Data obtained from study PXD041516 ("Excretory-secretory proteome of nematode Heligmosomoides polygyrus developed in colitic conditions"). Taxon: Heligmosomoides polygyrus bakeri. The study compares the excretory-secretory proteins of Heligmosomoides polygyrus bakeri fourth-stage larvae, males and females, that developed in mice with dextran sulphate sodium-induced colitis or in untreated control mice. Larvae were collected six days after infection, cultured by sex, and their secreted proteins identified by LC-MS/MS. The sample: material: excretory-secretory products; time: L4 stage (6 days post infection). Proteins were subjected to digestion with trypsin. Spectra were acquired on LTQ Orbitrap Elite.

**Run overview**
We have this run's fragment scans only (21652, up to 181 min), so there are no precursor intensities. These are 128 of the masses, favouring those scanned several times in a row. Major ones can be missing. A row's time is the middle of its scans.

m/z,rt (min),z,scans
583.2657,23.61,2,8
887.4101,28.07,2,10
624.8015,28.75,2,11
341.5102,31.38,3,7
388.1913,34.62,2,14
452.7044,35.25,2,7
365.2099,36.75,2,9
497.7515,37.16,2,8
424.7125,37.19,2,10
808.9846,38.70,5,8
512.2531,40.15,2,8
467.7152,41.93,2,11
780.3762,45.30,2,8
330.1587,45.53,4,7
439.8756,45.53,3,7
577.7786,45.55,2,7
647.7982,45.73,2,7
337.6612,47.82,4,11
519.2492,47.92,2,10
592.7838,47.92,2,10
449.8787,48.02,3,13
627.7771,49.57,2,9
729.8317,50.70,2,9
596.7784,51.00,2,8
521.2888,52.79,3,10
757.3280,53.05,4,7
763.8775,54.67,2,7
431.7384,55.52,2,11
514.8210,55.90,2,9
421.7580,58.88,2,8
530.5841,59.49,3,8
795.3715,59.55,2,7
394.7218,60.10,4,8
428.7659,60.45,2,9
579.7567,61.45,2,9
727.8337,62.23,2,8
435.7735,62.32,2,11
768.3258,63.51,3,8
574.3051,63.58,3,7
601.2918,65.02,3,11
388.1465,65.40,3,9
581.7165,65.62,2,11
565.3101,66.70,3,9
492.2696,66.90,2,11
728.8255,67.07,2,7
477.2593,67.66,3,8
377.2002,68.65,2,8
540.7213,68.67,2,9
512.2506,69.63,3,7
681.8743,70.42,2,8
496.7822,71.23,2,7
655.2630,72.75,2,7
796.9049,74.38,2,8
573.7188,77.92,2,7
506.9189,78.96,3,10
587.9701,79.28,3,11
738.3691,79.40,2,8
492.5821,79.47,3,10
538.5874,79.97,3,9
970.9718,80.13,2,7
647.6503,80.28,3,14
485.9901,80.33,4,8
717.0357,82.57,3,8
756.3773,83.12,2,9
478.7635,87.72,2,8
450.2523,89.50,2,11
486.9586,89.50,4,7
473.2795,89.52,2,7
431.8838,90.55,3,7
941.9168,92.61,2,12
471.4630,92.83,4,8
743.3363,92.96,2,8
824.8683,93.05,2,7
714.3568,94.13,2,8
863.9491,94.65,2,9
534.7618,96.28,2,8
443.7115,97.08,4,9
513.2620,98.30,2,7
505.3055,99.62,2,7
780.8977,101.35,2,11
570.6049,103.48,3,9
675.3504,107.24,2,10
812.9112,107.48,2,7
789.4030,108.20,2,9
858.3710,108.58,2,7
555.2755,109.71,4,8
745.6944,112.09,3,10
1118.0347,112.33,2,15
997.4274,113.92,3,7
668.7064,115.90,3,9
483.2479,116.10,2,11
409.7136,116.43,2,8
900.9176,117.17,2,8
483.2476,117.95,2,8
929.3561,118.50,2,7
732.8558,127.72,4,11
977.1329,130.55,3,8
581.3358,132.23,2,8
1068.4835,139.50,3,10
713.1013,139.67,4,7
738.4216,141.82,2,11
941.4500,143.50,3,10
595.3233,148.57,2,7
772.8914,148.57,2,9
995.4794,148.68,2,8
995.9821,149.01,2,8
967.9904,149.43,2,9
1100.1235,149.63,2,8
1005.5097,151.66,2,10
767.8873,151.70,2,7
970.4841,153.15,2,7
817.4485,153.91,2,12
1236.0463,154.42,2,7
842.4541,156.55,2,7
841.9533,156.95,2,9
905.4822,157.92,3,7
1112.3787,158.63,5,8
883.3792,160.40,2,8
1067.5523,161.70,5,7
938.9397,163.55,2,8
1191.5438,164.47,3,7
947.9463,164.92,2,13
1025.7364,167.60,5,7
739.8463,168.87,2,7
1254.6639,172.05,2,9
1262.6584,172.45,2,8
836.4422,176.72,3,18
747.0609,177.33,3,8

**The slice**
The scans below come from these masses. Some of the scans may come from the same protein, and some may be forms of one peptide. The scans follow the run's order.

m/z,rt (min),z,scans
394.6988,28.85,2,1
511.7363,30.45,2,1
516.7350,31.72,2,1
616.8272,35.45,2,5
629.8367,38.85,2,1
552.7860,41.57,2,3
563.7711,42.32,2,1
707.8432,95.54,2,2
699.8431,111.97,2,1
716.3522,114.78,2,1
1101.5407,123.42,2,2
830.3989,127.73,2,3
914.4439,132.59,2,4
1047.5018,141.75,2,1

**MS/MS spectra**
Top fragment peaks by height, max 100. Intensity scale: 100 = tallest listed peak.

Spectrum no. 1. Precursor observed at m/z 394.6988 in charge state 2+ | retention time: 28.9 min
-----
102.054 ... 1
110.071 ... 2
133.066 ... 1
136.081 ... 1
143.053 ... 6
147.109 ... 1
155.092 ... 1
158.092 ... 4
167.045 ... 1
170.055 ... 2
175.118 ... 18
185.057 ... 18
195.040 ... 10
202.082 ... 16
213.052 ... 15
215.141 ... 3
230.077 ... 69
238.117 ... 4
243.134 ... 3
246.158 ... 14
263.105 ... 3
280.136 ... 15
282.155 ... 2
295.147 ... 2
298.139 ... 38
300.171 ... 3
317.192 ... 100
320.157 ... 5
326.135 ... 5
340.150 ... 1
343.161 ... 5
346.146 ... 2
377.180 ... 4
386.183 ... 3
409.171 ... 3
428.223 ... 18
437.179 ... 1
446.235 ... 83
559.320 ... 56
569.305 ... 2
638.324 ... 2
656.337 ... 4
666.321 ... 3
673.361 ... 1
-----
Best hit: DNLEAAR
Chance of being right: 0.99
Annotation:
* 317.19 = y3
* 446.24 = y4
* 230.08 = b2
* 559.32 = y5
* 175.12 = y1
* 428.22 = y4-H2O
* 202.08 = a2
* 213.05 = b2-NH3
* 246.16 = y2
* 326.14 = b3-NH3
* 343.16 = b3
* 656.34 = y6-NH3
* 158.09 = y1-NH3
* 243.13 = int. LE
* 386.18 = prec-NH3++
* 215.14 = int. LE-CO
* 102.05 = imm E
* 673.36 = y6

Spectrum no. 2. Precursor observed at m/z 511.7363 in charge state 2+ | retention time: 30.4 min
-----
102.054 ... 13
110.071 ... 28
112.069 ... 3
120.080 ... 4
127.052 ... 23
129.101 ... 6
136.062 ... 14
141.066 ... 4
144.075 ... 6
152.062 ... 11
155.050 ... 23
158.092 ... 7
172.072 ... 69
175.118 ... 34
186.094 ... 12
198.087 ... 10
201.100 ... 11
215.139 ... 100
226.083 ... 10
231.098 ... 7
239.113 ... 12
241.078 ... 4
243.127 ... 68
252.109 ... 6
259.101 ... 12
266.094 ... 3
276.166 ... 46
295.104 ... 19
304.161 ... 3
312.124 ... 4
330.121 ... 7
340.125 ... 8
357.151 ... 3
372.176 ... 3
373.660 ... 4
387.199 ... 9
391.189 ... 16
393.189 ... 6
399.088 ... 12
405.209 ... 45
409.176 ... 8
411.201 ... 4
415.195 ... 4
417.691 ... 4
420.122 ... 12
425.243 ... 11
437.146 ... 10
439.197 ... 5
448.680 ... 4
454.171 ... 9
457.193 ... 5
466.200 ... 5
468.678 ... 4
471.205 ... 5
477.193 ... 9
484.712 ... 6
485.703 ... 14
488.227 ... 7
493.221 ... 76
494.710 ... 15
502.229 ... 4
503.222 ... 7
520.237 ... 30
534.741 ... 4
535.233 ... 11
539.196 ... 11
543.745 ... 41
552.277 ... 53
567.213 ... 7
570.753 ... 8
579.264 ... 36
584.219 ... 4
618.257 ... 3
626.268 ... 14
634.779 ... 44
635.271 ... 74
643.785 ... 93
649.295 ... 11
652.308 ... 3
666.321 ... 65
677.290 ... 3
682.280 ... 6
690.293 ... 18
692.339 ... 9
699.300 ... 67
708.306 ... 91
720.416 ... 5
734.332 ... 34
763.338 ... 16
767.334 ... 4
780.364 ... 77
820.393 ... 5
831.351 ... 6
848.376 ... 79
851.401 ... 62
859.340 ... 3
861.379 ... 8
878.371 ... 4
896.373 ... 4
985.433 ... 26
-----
Best hit: GNANNFETR
Chance of being right: 0.99
Annotation:
* 780.36 = y6
* 172.07 = b2
* 666.32 = y5
* 851.40 = y7
* 552.28 = y4
* 276.17 = y2
* 405.21 = y3
* 175.12 = y1
* 763.34 = y6-NH3
* 102.05 = imm E
* 649.30 = y5-NH3
* 226.08 = b3-NH3
* 387.20 = y3-H2O
* 454.17 = b5-NH3
* 340.13 = b4-NH3
* 158.09 = y1-NH3
* 503.22 = prec-NH3++
* 144.08 = a2
* 120.08 = imm F
* 417.69 = y7-NH3++
* 357.15 = b4
* 618.26 = b6
Another precursor seems to contribute: LEEATHNVDESER (3+, m/z 510.23): y2 304.16, b3 372.18, y4 520.24, y6 734.33, y7 848.38, y8 985.43

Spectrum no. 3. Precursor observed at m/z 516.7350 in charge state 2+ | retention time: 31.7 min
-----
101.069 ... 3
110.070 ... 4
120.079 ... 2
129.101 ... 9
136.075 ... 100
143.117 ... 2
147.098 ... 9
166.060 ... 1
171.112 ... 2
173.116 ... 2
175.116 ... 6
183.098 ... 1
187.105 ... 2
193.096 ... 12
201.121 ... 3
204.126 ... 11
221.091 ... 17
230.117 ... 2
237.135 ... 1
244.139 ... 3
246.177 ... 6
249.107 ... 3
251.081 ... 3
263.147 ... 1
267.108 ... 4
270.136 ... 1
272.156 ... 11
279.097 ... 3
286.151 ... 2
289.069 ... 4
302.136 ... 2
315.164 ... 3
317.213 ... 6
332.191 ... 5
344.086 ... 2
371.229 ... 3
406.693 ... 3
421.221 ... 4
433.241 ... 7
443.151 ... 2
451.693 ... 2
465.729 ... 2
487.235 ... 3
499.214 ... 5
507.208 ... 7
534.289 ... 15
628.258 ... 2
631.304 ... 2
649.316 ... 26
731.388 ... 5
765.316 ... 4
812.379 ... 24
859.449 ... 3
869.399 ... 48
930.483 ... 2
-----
Best hit: YGYDTTQGK
Chance of being right: 0.99
Annotation:
* 136.08 = imm Y
* 869.40 = y8
* 649.32 = y6
* 812.38 = y7
* 221.09 = b2
* 534.29 = y5
* 193.10 = a2
* 129.10 = y1-H2O
* 433.24 = y4
* 332.19 = y3
* 406.69 = y7++
* 315.16 = y3-NH3
* 279.10 = int. YD
* 631.30 = y6-H2O

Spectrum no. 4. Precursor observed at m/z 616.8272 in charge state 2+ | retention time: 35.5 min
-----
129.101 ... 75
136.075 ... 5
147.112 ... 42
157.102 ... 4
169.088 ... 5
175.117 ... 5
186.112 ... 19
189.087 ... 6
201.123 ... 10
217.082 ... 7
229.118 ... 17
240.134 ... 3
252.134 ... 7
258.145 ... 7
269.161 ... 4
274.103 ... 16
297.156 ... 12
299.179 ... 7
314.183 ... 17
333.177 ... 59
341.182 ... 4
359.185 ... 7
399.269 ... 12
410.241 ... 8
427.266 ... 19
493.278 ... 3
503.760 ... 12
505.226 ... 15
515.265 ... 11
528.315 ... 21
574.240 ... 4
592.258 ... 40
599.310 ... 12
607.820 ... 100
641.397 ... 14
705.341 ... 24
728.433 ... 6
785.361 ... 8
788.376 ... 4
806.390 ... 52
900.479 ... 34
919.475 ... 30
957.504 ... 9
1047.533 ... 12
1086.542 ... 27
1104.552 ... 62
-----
Best hit: KGQLTISGDGEK
Chance of being right: 0.99
Annotation:
* 607.82 = prec-H2O++
* 129.10 = y1-H2O
* 1104.55 = y11
* 333.18 = y3
* 806.39 = y8
* 147.11 = y1
* 592.26 = y6
* 900.48 = b9
* 919.48 = y9
* 1086.54 = b11
* 705.34 = y7
* 528.32 = b5
* 427.27 = b4
* 314.18 = b3
* 505.23 = y5
* 641.40 = b6
* 297.16 = b3-NH3
* 1047.53 = y10
* 399.27 = a4
* 515.27 = y10-H2O++
* 201.12 = int. IS
* 957.50 = b10
* 410.24 = b4-NH3
* 258.15 = y2-H2O
* 728.43 = b7
* 788.38 = y8-H2O

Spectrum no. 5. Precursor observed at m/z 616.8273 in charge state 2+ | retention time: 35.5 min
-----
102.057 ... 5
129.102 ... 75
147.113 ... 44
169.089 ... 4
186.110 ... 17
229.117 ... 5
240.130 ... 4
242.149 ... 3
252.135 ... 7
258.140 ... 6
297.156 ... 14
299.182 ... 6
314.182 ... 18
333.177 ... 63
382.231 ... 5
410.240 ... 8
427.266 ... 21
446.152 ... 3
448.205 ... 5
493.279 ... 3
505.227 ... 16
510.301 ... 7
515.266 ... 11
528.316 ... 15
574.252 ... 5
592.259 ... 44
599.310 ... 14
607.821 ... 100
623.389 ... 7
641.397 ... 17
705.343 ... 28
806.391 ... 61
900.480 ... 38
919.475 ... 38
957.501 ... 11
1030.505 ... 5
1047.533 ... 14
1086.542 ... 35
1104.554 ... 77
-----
The same precursor as scan 4 and at about the same time. Shared peaks include scan 4's y3, y5, y6, y7, y8, y9, y10 and y11.
Best hit: KGQLTISGDGEK
Chance of being right: 0.99
Annotation:
* 607.82 = prec-H2O++
* 1104.55 = y11
* 129.10 = y1-H2O
* 333.18 = y3
* 806.39 = y8
* 147.11 = y1
* 592.26 = y6
* 919.48 = y9
* 900.48 = b9
* 1086.54 = b11
* 705.34 = y7
* 427.27 = b4
* 314.18 = b3
* 641.40 = b6
* 505.23 = y5
* 528.32 = b5
* 1047.53 = y10
* 297.16 = b3-NH3
* 957.50 = b10
* 515.27 = y10-H2O++
* 410.24 = b4-NH3
* 510.30 = b5-H2O
* 623.39 = b6-H2O
* 102.06 = imm E
* 1030.51 = y10-NH3
* 448.21 = y4
* 574.25 = y6-H2O
* 242.15 = int. QL

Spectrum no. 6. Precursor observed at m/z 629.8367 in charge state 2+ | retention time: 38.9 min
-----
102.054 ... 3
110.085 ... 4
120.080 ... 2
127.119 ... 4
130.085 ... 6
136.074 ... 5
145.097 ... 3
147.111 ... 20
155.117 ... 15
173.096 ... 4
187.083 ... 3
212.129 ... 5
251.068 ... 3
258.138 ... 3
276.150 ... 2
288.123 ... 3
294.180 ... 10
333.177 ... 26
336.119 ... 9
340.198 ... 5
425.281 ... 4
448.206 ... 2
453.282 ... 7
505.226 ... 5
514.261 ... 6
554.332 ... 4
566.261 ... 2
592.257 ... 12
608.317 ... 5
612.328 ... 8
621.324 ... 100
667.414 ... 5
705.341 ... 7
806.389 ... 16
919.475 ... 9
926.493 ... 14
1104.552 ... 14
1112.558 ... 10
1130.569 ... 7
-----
Relative to scan 5, this peptide measures about 26.02 Da heavier. The peaks in common include that scan's y3, y4, y5, y6, y7, y8, y9 and y11. Moved by the same mass: scan 5's b3 to 340.20, b4 to 453.28, b5 to 554.33, b6 to 667.41, b9 to 926.49.
Best hit: (+26.02)-KGQLTISGDGEK
Chance of being right: 0.90
Annotation:
* 621.32 = prec-NH3++
* 333.18 = y3
* 147.11 = y1
* 806.39 = y8
* 155.12 = b1
* 926.49 = b9
* 1104.55 = y11
* 592.26 = y6
* 1112.56 = b11
* 919.48 = y9
* 705.34 = y7
* 453.28 = b4
* 130.09 = y1-NH3
* 667.41 = b6
* 340.20 = b3
* 505.23 = y5
* 554.33 = b5
* 102.05 = imm E
* 448.21 = y4

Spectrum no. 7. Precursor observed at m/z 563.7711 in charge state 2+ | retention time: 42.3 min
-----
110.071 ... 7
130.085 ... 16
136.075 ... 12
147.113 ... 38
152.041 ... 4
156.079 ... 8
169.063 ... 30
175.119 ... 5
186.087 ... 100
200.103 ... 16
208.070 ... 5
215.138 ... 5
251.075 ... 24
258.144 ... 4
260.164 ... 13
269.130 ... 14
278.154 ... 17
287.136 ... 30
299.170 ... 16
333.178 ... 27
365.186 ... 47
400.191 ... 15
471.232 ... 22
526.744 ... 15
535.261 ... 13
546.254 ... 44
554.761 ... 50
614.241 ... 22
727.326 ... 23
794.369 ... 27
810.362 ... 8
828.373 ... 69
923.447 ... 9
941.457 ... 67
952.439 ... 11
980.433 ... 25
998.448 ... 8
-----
Relative to scan 4, this peptide measures about 106.11 Da lighter. Recurring here: that scan's y1 and y3. Moved by the same mass: that scan's b9 to 794.37 (b8 here), b11 to 980.43 (b10 here).
Best hit: GQLTISGDGEK, carrying a sodium ion in place of a proton (+21.982 Da) at an undetermined site
Chance of being right: 0.90
Annotation:
* 186.09 = b2
* 828.37 = y8
* 941.46 = y9
* 147.11 = y1
* 169.06 = b2-NH3
* 794.37 = b8
* 333.18 = y3
* 980.43 = b10
* 727.33 = y7
* 471.23 = y9++
* 614.24 = y6
* 130.09 = y1-NH3
* 299.17 = b3
* 526.74 = y10-NH3++
* 535.26 = y10++
* 952.44 = a10
* 923.45 = y9-H2O
* 810.36 = y8-H2O
* 215.14 = int. LT
* 258.14 = y2-H2O

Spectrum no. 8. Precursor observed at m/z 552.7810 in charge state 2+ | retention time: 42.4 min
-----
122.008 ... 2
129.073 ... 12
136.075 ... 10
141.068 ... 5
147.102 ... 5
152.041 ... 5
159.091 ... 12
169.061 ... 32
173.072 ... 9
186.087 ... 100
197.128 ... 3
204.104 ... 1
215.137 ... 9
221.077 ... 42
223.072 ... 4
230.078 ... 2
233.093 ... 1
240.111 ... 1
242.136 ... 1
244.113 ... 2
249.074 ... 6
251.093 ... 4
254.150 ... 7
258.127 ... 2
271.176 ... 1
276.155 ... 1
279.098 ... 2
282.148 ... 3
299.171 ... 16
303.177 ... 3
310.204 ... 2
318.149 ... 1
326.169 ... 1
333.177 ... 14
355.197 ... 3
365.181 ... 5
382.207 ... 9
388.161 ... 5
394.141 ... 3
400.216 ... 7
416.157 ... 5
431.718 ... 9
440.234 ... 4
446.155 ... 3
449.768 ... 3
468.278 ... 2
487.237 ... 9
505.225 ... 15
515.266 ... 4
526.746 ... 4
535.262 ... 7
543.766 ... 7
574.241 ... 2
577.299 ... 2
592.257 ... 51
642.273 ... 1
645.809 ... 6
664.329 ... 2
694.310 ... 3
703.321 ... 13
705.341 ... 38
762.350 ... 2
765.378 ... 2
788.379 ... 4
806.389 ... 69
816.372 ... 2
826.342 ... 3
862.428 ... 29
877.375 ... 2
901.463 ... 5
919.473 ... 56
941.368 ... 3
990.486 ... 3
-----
Against scan 7, the neutral mass is about 21.98 Da lighter. The peaks in common include that scan's b2, b3 and y3. Moved by the same mass: that scan's y6 to 592.26, y7 to 705.34, y8 to 806.39, y9 to 919.47.
Best hit: GQLTISGDGEK
Chance of being right: 0.99
Annotation:
* 186.09 = b2
* 806.39 = y8
* 919.47 = y9
* 592.26 = y6
* 705.34 = y7
* 169.06 = b2-NH3
* 299.17 = b3
* 505.23 = y5
* 333.18 = y3
* 382.21 = b4-H2O
* 400.22 = b4
* 901.46 = y9-H2O
* 515.27 = y10-H2O++
* 788.38 = y8-H2O
* 282.15 = b3-NH3
* 574.24 = y6-H2O
* 230.08 = int. GDG
* 244.11 = y5-H2O++
* 276.16 = y2
* 271.18 = a3

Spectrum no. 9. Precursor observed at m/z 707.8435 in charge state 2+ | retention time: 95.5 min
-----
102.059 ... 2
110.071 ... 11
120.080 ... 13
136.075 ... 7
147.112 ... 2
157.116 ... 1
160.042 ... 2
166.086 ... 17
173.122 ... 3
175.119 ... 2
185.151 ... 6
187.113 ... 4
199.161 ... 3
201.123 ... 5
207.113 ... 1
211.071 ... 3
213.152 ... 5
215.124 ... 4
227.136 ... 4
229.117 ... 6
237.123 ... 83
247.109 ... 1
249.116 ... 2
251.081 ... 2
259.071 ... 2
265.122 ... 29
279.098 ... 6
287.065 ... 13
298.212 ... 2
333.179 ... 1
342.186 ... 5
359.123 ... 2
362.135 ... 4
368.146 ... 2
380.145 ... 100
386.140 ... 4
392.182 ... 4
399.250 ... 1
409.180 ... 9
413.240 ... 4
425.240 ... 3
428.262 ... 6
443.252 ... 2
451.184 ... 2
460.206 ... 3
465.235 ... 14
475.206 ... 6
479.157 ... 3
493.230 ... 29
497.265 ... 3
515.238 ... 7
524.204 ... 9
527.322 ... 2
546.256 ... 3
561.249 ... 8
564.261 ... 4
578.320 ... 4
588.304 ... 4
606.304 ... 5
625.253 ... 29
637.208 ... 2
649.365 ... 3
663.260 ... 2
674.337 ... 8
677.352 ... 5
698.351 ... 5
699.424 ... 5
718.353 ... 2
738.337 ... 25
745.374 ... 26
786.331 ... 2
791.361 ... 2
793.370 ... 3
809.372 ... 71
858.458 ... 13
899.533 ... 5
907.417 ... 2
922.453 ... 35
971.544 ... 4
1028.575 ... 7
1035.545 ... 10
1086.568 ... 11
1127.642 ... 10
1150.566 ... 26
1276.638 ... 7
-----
Best hit: TYDLIAITDM(+15.99)DK
Chance of being right: 0.99
Annotation:
* 380.15 = b3
* 237.12 = a2
* 809.37 = y7
* 922.45 = y8
* 265.12 = b2
* 625.25 = y5
* 493.23 = b4
* 1150.57 = y10
* 745.37 = y7-CH4SO
* 738.34 = y6
* 465.24 = a4
* 858.46 = y8-CH4SO
* 1086.57 = y10-CH4SO
* 1035.55 = y9
* 409.18 = y3
* 524.20 = y4
* 674.34 = y6-CH4SO
* 561.25 = y5-CH4SO
* 136.08 = imm Y
* 279.10 = int. YD
* 229.12 = int. DL
* 606.30 = b5
* 201.12 = int. DL-CO
* 677.35 = b6
* 392.18 = int. YDL
* 578.32 = a5
* 971.54 = y9-CH4SO
* 413.24 = int. DLIA
* 362.14 = b3-H2O
* 588.30 = b5-H2O
* 460.21 = y4-CH4SO
* 791.36 = y7-H2O
* 147.11 = y1
* 298.21 = int. LIA
* 247.11 = b2-H2O

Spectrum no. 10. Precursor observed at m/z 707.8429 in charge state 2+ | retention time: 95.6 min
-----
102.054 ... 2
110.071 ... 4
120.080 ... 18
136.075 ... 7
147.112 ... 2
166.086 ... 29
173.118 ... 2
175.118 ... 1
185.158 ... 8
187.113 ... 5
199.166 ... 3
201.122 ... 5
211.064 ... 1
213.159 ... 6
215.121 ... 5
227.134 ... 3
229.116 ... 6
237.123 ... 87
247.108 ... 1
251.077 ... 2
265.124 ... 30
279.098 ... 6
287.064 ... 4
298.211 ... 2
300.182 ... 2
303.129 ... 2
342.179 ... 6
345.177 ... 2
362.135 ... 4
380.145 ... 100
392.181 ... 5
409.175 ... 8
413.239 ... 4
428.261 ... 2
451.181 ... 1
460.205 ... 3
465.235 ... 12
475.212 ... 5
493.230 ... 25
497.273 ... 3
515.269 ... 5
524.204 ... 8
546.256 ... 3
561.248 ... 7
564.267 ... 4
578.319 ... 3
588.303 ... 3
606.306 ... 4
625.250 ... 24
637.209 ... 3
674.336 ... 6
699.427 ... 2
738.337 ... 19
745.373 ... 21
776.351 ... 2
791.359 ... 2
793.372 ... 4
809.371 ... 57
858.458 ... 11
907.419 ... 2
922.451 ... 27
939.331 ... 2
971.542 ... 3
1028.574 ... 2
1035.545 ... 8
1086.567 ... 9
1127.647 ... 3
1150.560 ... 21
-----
Same precursor as scan 9 and at about the same time. Recurring here: scan 9's y3, y4, y5, y6, y7, y8, y9 and y10.
Best hit: TYDLIAITDM(+15.99)DK
Chance of being right: 0.99
Annotation:
* 380.15 = b3
* 237.12 = a2
* 809.37 = y7
* 922.45 = y8
* 493.23 = b4
* 625.25 = y5
* 745.37 = y7-CH4SO
* 1150.56 = y10
* 738.34 = y6
* 465.24 = a4
* 858.46 = y8-CH4SO
* 1086.57 = y10-CH4SO
* 524.20 = y4
* 1035.55 = y9
* 409.18 = y3
* 561.25 = y5-CH4SO
* 136.08 = imm Y
* 279.10 = int. YD
* 674.34 = y6-CH4SO
* 229.12 = int. DL
* 392.18 = int. YDL
* 201.12 = int. DL-CO
* 475.21 = b4-H2O
* 606.31 = b5
* 413.24 = int. DLIA
* 362.14 = b3-H2O
* 578.32 = a5
* 971.54 = y9-CH4SO
* 588.30 = b5-H2O
* 460.21 = y4-CH4SO
* 345.18 = y3-CH4SO
* 791.36 = y7-H2O
* 147.11 = y1
* 298.21 = int. LIA
* 247.11 = b2-H2O

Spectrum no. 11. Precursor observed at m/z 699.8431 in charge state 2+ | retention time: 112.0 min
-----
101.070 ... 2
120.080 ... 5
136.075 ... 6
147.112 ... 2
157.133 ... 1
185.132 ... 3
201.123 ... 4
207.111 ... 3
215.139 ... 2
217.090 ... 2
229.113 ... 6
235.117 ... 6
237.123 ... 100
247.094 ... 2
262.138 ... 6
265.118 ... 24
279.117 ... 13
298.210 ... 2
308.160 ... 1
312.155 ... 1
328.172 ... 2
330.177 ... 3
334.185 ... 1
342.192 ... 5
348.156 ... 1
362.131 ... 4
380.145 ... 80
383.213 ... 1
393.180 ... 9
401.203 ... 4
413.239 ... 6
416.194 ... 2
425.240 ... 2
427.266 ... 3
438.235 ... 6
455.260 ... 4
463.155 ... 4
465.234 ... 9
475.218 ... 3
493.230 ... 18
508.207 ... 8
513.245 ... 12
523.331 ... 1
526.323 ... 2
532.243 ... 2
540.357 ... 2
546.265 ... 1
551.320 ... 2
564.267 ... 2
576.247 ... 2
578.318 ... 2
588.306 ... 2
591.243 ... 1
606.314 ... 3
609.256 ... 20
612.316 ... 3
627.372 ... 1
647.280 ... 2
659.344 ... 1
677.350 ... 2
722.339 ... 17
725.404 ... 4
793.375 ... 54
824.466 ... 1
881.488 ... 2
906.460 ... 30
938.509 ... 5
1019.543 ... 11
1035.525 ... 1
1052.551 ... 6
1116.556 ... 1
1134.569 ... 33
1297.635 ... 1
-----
Relative to scan 10, this peptide measures about 16.00 Da lighter. Shared peaks include scan 10's b3, b4, b5 and y1. Moved by the same mass: scan 10's y3 to 393.18, y4 to 508.21, y5 to 609.26, y6 to 722.34, y7 to 793.38.
Best hit: TYDLIAITDMDK
Chance of being right: 0.99
Annotation:
* 237.12 = a2
* 380.15 = b3
* 793.38 = y7
* 1134.57 = y10
* 906.46 = y8
* 265.12 = b2
* 609.26 = y5
* 493.23 = b4
* 722.34 = y6
* 1019.54 = y9
* 393.18 = y3
* 465.23 = a4
* 508.21 = y4
* 413.24 = int. DLIA
* 262.14 = y2
* 136.08 = imm Y
* 362.13 = b3-H2O
* 401.20 = int. AITD
* 475.22 = b4-H2O
* 606.31 = b5
* 147.11 = y1
* 298.21 = int. LIA
* 578.32 = a5
* 215.14 = int. IT
* 588.31 = b5-H2O
* 677.35 = b6
* 659.34 = b6-H2O
* 1116.56 = y10-H2O
* 1297.64 = y11
* 591.24 = y5-H2O

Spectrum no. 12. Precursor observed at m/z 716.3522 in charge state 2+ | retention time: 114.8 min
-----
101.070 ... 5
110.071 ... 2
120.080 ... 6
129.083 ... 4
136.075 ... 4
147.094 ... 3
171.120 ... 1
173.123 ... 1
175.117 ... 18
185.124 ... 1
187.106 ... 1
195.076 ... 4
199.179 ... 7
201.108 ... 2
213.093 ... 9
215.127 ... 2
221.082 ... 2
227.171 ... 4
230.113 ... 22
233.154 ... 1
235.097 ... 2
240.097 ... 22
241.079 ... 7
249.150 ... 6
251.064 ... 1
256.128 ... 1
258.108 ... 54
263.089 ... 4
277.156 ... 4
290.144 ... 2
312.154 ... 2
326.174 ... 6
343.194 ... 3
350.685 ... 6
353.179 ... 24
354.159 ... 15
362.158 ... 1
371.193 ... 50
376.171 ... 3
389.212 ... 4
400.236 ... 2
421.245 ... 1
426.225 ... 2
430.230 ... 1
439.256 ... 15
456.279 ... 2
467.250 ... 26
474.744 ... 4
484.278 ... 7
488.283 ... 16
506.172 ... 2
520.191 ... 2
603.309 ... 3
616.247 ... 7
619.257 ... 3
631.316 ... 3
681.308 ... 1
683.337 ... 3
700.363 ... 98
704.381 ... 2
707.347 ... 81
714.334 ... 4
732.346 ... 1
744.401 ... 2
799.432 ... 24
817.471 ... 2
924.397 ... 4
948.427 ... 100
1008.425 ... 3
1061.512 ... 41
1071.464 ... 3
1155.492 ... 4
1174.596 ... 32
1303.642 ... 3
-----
Best hit: QELIC(+45.99)VPDVVDR
Chance of being right: 0.99
Annotation:
* 948.43 = y8
* 700.36 = y6
* 707.35 = prec-H2O++
* 258.11 = b2
* 371.19 = b3
* 1061.51 = y9
* 1174.60 = y10
* 467.25 = b4-NH3
* 353.18 = b3-H2O
* 799.43 = y7
* 230.11 = a2
* 240.10 = b2-H2O
* 175.12 = y1
* 488.28 = y4
* 241.08 = b2-NH3
* 616.25 = b5-NH3
* 484.28 = b4
* 350.69 = y6++
* 101.07 = a1
* 714.33 = b6-H2O
* 389.21 = y3
* 263.09 = int. IC(+45.99)
* 1303.64 = y11
* 376.17 = int. LIC(+45.99)
* 603.31 = y5
* 683.34 = y6-NH3
* 343.19 = a3
* 456.28 = a4
* 290.14 = y2
* 312.15 = int. VPD
* 732.35 = b6
* 362.16 = int. IC(+45.99)V

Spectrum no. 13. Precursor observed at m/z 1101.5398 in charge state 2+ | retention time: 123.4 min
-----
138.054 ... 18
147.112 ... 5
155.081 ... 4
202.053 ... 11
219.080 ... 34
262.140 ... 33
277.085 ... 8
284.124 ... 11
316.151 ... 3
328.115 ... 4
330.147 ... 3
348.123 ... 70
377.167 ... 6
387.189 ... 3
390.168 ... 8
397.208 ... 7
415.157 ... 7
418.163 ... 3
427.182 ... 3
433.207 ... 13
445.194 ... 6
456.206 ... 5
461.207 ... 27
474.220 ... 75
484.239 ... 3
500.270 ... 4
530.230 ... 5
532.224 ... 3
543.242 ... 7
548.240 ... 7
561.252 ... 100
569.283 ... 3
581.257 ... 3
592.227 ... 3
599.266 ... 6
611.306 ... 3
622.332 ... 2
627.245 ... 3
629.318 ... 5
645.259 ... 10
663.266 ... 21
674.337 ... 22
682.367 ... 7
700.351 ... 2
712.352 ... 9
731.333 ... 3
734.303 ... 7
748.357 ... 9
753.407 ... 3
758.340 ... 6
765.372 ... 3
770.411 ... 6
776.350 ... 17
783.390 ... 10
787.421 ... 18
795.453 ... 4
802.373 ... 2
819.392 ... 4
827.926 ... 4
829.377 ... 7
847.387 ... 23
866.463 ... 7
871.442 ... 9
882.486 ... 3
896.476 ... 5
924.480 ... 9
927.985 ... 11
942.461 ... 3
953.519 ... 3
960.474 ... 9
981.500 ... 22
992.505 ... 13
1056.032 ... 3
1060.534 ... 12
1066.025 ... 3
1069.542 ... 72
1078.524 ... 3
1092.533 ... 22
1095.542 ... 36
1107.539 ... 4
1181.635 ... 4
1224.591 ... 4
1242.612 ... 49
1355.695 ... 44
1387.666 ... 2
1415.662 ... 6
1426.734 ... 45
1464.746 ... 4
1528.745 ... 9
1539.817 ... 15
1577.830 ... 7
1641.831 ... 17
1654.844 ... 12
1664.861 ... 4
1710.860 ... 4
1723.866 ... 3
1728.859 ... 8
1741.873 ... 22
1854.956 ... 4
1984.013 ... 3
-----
Best hit: AM(+15.99)ELSDLALFNGHLISPDDK
Chance of being right: 0.99
Annotation:
* 561.25 = y5
* 474.22 = y4
* 1069.54 = prec-CH4SO++
* 348.12 = b3
* 1242.61 = y11
* 1426.73 = y13
* 1355.70 = y12
* 1095.54 = y10
* 219.08 = b2
* 262.14 = y2
* 461.21 = b4
* 847.39 = b8
* 981.50 = y9
* 1092.53 = prec-H2O++
* 1741.87 = y16
* 674.34 = y6
* 663.27 = b6
* 787.42 = y7
* 1641.83 = b15
* 776.35 = b7
* 1539.82 = y14
* 992.51 = y18++
* 1654.84 = y15
* 284.12 = b3-CH4SO
* 927.99 = y17++
* 783.39 = b8-CH4SO
* 645.26 = b6-H2O
* 871.44 = y16++
* 960.47 = b9
* 1528.75 = b14
* 924.48 = y8
* 712.35 = b7-CH4SO
* 748.36 = a7
* 1728.86 = b16
* 390.17 = int. M(+15.99)EL
* 277.09 = int. M(+15.99)E
* 548.24 = b5
* 397.21 = b4-CH4SO
* 1577.83 = b15-CH4SO
* 829.38 = b8-H2O
* 543.24 = y5-H2O
* 770.41 = y14++
* 377.17 = y3
* 758.34 = b7-H2O
* 599.27 = b6-CH4SO
* 1415.66 = b13
* 445.19 = int. ELSD
* 147.11 = y1
* 456.21 = y4-H2O
* 530.23 = b5-H2O
* 896.48 = b9-CH4SO
* 155.08 = b2-CH4SO
* 1107.54 = b10
* 1664.86 = b16-CH4SO
* 328.12 = int. PDD
* 1710.86 = b16-H2O
* 1224.59 = y11-H2O
* 1854.96 = y17
* 1464.75 = b14-CH4SO
* 819.39 = a8
* 827.93 = y15++
* 1078.52 = y10-NH3
* 484.24 = b5-CH4SO
* 387.19 = int. SDLA
* 1984.01 = y18
* 1066.03 = y19++
* 316.15 = int. LSD
* 942.46 = b9-H2O
* 1723.87 = y16-H2O
* 1387.67 = a13

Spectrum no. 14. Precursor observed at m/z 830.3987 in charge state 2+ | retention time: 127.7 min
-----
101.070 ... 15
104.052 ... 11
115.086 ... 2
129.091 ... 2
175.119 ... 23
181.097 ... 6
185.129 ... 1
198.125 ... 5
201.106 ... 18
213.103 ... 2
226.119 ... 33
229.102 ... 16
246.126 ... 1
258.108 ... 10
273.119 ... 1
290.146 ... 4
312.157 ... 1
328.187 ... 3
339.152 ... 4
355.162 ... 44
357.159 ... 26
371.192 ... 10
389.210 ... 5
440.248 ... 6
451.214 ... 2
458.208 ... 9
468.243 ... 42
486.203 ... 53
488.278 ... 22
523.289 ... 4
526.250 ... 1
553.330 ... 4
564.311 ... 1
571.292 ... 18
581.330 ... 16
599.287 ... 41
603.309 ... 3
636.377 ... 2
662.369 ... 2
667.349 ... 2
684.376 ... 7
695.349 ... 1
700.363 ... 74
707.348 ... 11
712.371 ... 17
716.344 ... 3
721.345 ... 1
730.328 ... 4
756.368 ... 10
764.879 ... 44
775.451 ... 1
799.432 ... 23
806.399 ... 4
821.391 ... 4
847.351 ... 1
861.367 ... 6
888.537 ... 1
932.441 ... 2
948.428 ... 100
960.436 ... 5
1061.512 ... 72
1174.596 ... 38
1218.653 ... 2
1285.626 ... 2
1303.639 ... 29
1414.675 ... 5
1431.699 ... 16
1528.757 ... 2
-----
Relative to scan 12, the neutral mass is about 228.09 Da heavier. The peaks in common include that scan's y4, y5, y6, y7, y8, y9, y10 and y11. Moved by the same mass: that scan's b2 to 486.20 (b4 here), b3 to 599.29 (b5 here), b4 to 712.37 (b6 here), b6 to 960.44 (b8 here).
Best hit: MPQELIC(+45.99)VPDVVDR
Chance of being right: 0.99
Annotation:
* 948.43 = y8
* 700.36 = y6
* 1061.51 = y9
* 486.20 = b4
* 764.88 = y13++
* 355.16 = int. PQE
* 468.24 = int. PQEL
* 599.29 = b5
* 1174.60 = y10
* 226.12 = int. PQ
* 1303.64 = y11
* 357.16 = b3
* 175.12 = y1
* 799.43 = y7
* 488.28 = y4
* 571.29 = a5
* 201.11 = a2
* 712.37 = b6
* 1431.70 = y12
* 581.33 = int. PQELI
* 229.10 = b2
* 101.07 = imm Q
* 104.05 = imm M
* 707.35 = y12-H2O++
* 258.11 = int. QE
* 756.37 = y13-NH3++
* 371.19 = int. QEL
* 458.21 = a4
* 684.38 = a6
* 861.37 = b7
* 960.44 = b8
* 1414.68 = y12-NH3
* 198.13 = int. PQ-CO
* 339.15 = b3-H2O
* 821.39 = prec-H2O++
* 290.15 = y2
* 730.33 = int. PQELIC(+45.99)
* 603.31 = y5
* 1528.76 = y13
* 1285.63 = y11-H2O
* 932.44 = a8
* 695.35 = b6-NH3
* 312.16 = int. VPD
* 526.25 = int. PDVVD
* 273.12 = y2-NH3

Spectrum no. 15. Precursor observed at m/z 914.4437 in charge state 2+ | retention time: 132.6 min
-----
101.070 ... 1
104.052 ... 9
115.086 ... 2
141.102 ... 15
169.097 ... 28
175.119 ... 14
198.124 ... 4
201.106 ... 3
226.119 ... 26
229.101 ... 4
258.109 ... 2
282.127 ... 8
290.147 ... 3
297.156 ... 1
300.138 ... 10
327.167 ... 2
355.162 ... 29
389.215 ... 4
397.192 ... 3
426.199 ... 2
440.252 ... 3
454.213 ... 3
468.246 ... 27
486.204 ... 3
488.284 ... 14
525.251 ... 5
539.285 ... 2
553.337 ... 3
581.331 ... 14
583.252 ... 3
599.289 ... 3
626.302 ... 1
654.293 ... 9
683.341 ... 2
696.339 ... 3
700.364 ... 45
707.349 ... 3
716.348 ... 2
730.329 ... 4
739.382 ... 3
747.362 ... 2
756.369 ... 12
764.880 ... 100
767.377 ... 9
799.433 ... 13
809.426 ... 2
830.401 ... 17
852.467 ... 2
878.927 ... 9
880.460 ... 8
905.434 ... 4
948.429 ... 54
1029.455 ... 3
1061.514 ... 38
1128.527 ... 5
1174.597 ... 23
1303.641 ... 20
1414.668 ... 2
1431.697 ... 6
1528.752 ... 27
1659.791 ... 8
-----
Compared with scan 14, the neutral mass is about 168.09 Da heavier. The peaks in common include scan 14's y7, y8, y9, y10, y11, y12, y13 and y13++. Shifted by that mass: that scan's b2 to 397.19 (b4 here), b3 to 525.25 (b5 here), b4 to 654.29 (b6 here), b5 to 767.38 (b7 here), b6 to 880.46 (b8 here).
Best hit: APMPQELIC(+45.99)VPDVVDR
Chance of being right: 0.99
Annotation:
* 764.88 = y13++
* 948.43 = y8
* 700.36 = y6
* 1061.51 = y9
* 355.16 = int. PQE
* 169.10 = b2
* 1528.75 = y13
* 468.25 = int. PQEL
* 226.12 = int. PQ
* 1174.60 = y10
* 1303.64 = y11
* 830.40 = y14++
* 141.10 = a2
* 581.33 = int. PQELI
* 488.28 = y4
* 175.12 = y1
* 799.43 = y7
* 756.37 = y13-NH3++
* 300.14 = b3
* 767.38 = b7
* 104.05 = imm M
* 878.93 = y15++
* 654.29 = b6
* 880.46 = b8
* 282.13 = b3-H2O
* 1659.79 = y14
* 1431.70 = y12
* 525.25 = b5
* 1128.53 = b10
* 198.12 = int. PQ-CO
* 730.33 = int. PQELIC(+45.99)
* 389.22 = y3
* 905.43 = prec-H2O++
* 229.10 = int. PM
* 397.19 = b4
* 486.20 = int. MPQE
* 696.34 = int. PMPQEL
* 739.38 = a7
* 583.25 = int. PMPQE
* 707.35 = y12-H2O++
* 201.11 = int. PM-CO
* 1029.46 = b9
* 290.15 = y2
* 454.21 = int. PMPQ
* 716.35 = y12++
* 258.11 = int. QE
* 1414.67 = y12-NH3
* 683.34 = y6-NH3
* 852.47 = a8
* 626.30 = a6
* 101.07 = imm Q

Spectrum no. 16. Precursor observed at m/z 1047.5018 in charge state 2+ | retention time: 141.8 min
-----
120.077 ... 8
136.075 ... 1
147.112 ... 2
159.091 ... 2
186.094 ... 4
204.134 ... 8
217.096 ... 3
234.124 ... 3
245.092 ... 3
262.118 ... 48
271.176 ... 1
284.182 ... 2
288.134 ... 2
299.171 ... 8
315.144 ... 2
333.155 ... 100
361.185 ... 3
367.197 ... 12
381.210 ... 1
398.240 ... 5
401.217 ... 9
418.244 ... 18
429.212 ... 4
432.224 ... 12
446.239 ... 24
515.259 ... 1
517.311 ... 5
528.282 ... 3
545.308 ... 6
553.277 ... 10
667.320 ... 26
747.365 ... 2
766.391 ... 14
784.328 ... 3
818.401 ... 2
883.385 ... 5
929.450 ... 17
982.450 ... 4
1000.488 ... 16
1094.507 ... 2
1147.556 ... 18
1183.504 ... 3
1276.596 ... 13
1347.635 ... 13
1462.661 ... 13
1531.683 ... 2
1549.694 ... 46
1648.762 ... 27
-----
Best hit: FNAIVSDAEFAYVNWYGK
Chance of being right: 0.99
Annotation:
* 333.16 = b3
* 262.12 = b2
* 1549.69 = y13
* 1648.76 = y14
* 667.32 = y5
* 446.24 = b4
* 1147.56 = y9
* 418.24 = a4
* 929.45 = y7
* 1000.49 = y8
* 766.39 = y6
* 1276.60 = y10
* 1347.64 = y11
* 1462.66 = y12
* 367.20 = y3
* 553.28 = y4
* 204.13 = y2
* 299.17 = int. NAI
* 545.31 = b5
* 398.24 = int. NAIV
* 517.31 = a5
* 429.21 = b4-NH3
* 245.09 = b2-NH3
* 528.28 = b5-NH3
* 234.12 = a2
* 315.14 = b3-H2O
* 1531.68 = y13-H2O
* 1094.51 = b10
* 818.40 = b8
* 747.37 = b7
* 147.11 = y1
* 159.09 = imm W
* 136.08 = imm Y

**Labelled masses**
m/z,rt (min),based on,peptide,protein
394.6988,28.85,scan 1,DNLEAAR,Ground-like domain-containing protein (A0A183FXI5)
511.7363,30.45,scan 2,GNANNFETR,Kunitz/Bovine pancreatic trypsin inhibitor domain protein (A0A183G177)
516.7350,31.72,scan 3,YGYDTTQGK,Kunitz/Bovine pancreatic trypsin inhibitor domain protein (A0A183G177)
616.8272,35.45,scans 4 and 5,KGQLTISGDGEK,apy-3
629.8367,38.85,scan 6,(+26.02)-KGQLTISGDGEK,apy-3
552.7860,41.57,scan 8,GQLTISGDGEK,apy-3
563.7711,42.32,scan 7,"GQLTISGDGEK and a sodium ion in place of a proton (+21.982 Da), position not fixed by the fragments",apy-3
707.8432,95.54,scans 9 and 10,TYDLIAITDM(+15.99)DK,apy-3
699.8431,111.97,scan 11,TYDLIAITDMDK,apy-3
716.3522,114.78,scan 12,QELIC(+45.99)VPDVVDR,apy-3
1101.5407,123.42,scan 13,AM(+15.99)ELSDLALFNGHLISPDDK,apy-3
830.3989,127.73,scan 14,MPQELIC(+45.99)VPDVVDR,apy-3
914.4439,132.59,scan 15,APMPQELIC(+45.99)VPDVVDR,apy-3
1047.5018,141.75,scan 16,FNAIVSDAEFAYVNWYGK,Ground-like domain-containing protein (A0A183FXI5)

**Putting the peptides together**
- Scans 1 and 16: 2 peptides of Ground-like domain-containing protein (HPBE_LOCUS13267, A0A183FXI5). These scans cover residues 405-411 and 425-442 of its 459 residues.
- Scans 2 and 3: 2 peptides of Kunitz/Bovine pancreatic trypsin inhibitor domain protein (HPBE_LOCUS14920, A0A183G177). These scans cover residues 37-45 and 56-64 of its 701 residues.
- Scans 4, 5, 6, 7, 8, 9, 10, 11, 12, 13, 14 and 15: 7 peptides of Apyrase-3 (apy-3, G4WZX9). These scans cover residues 24-51, 68-79 and 102-121 of its 343 residues.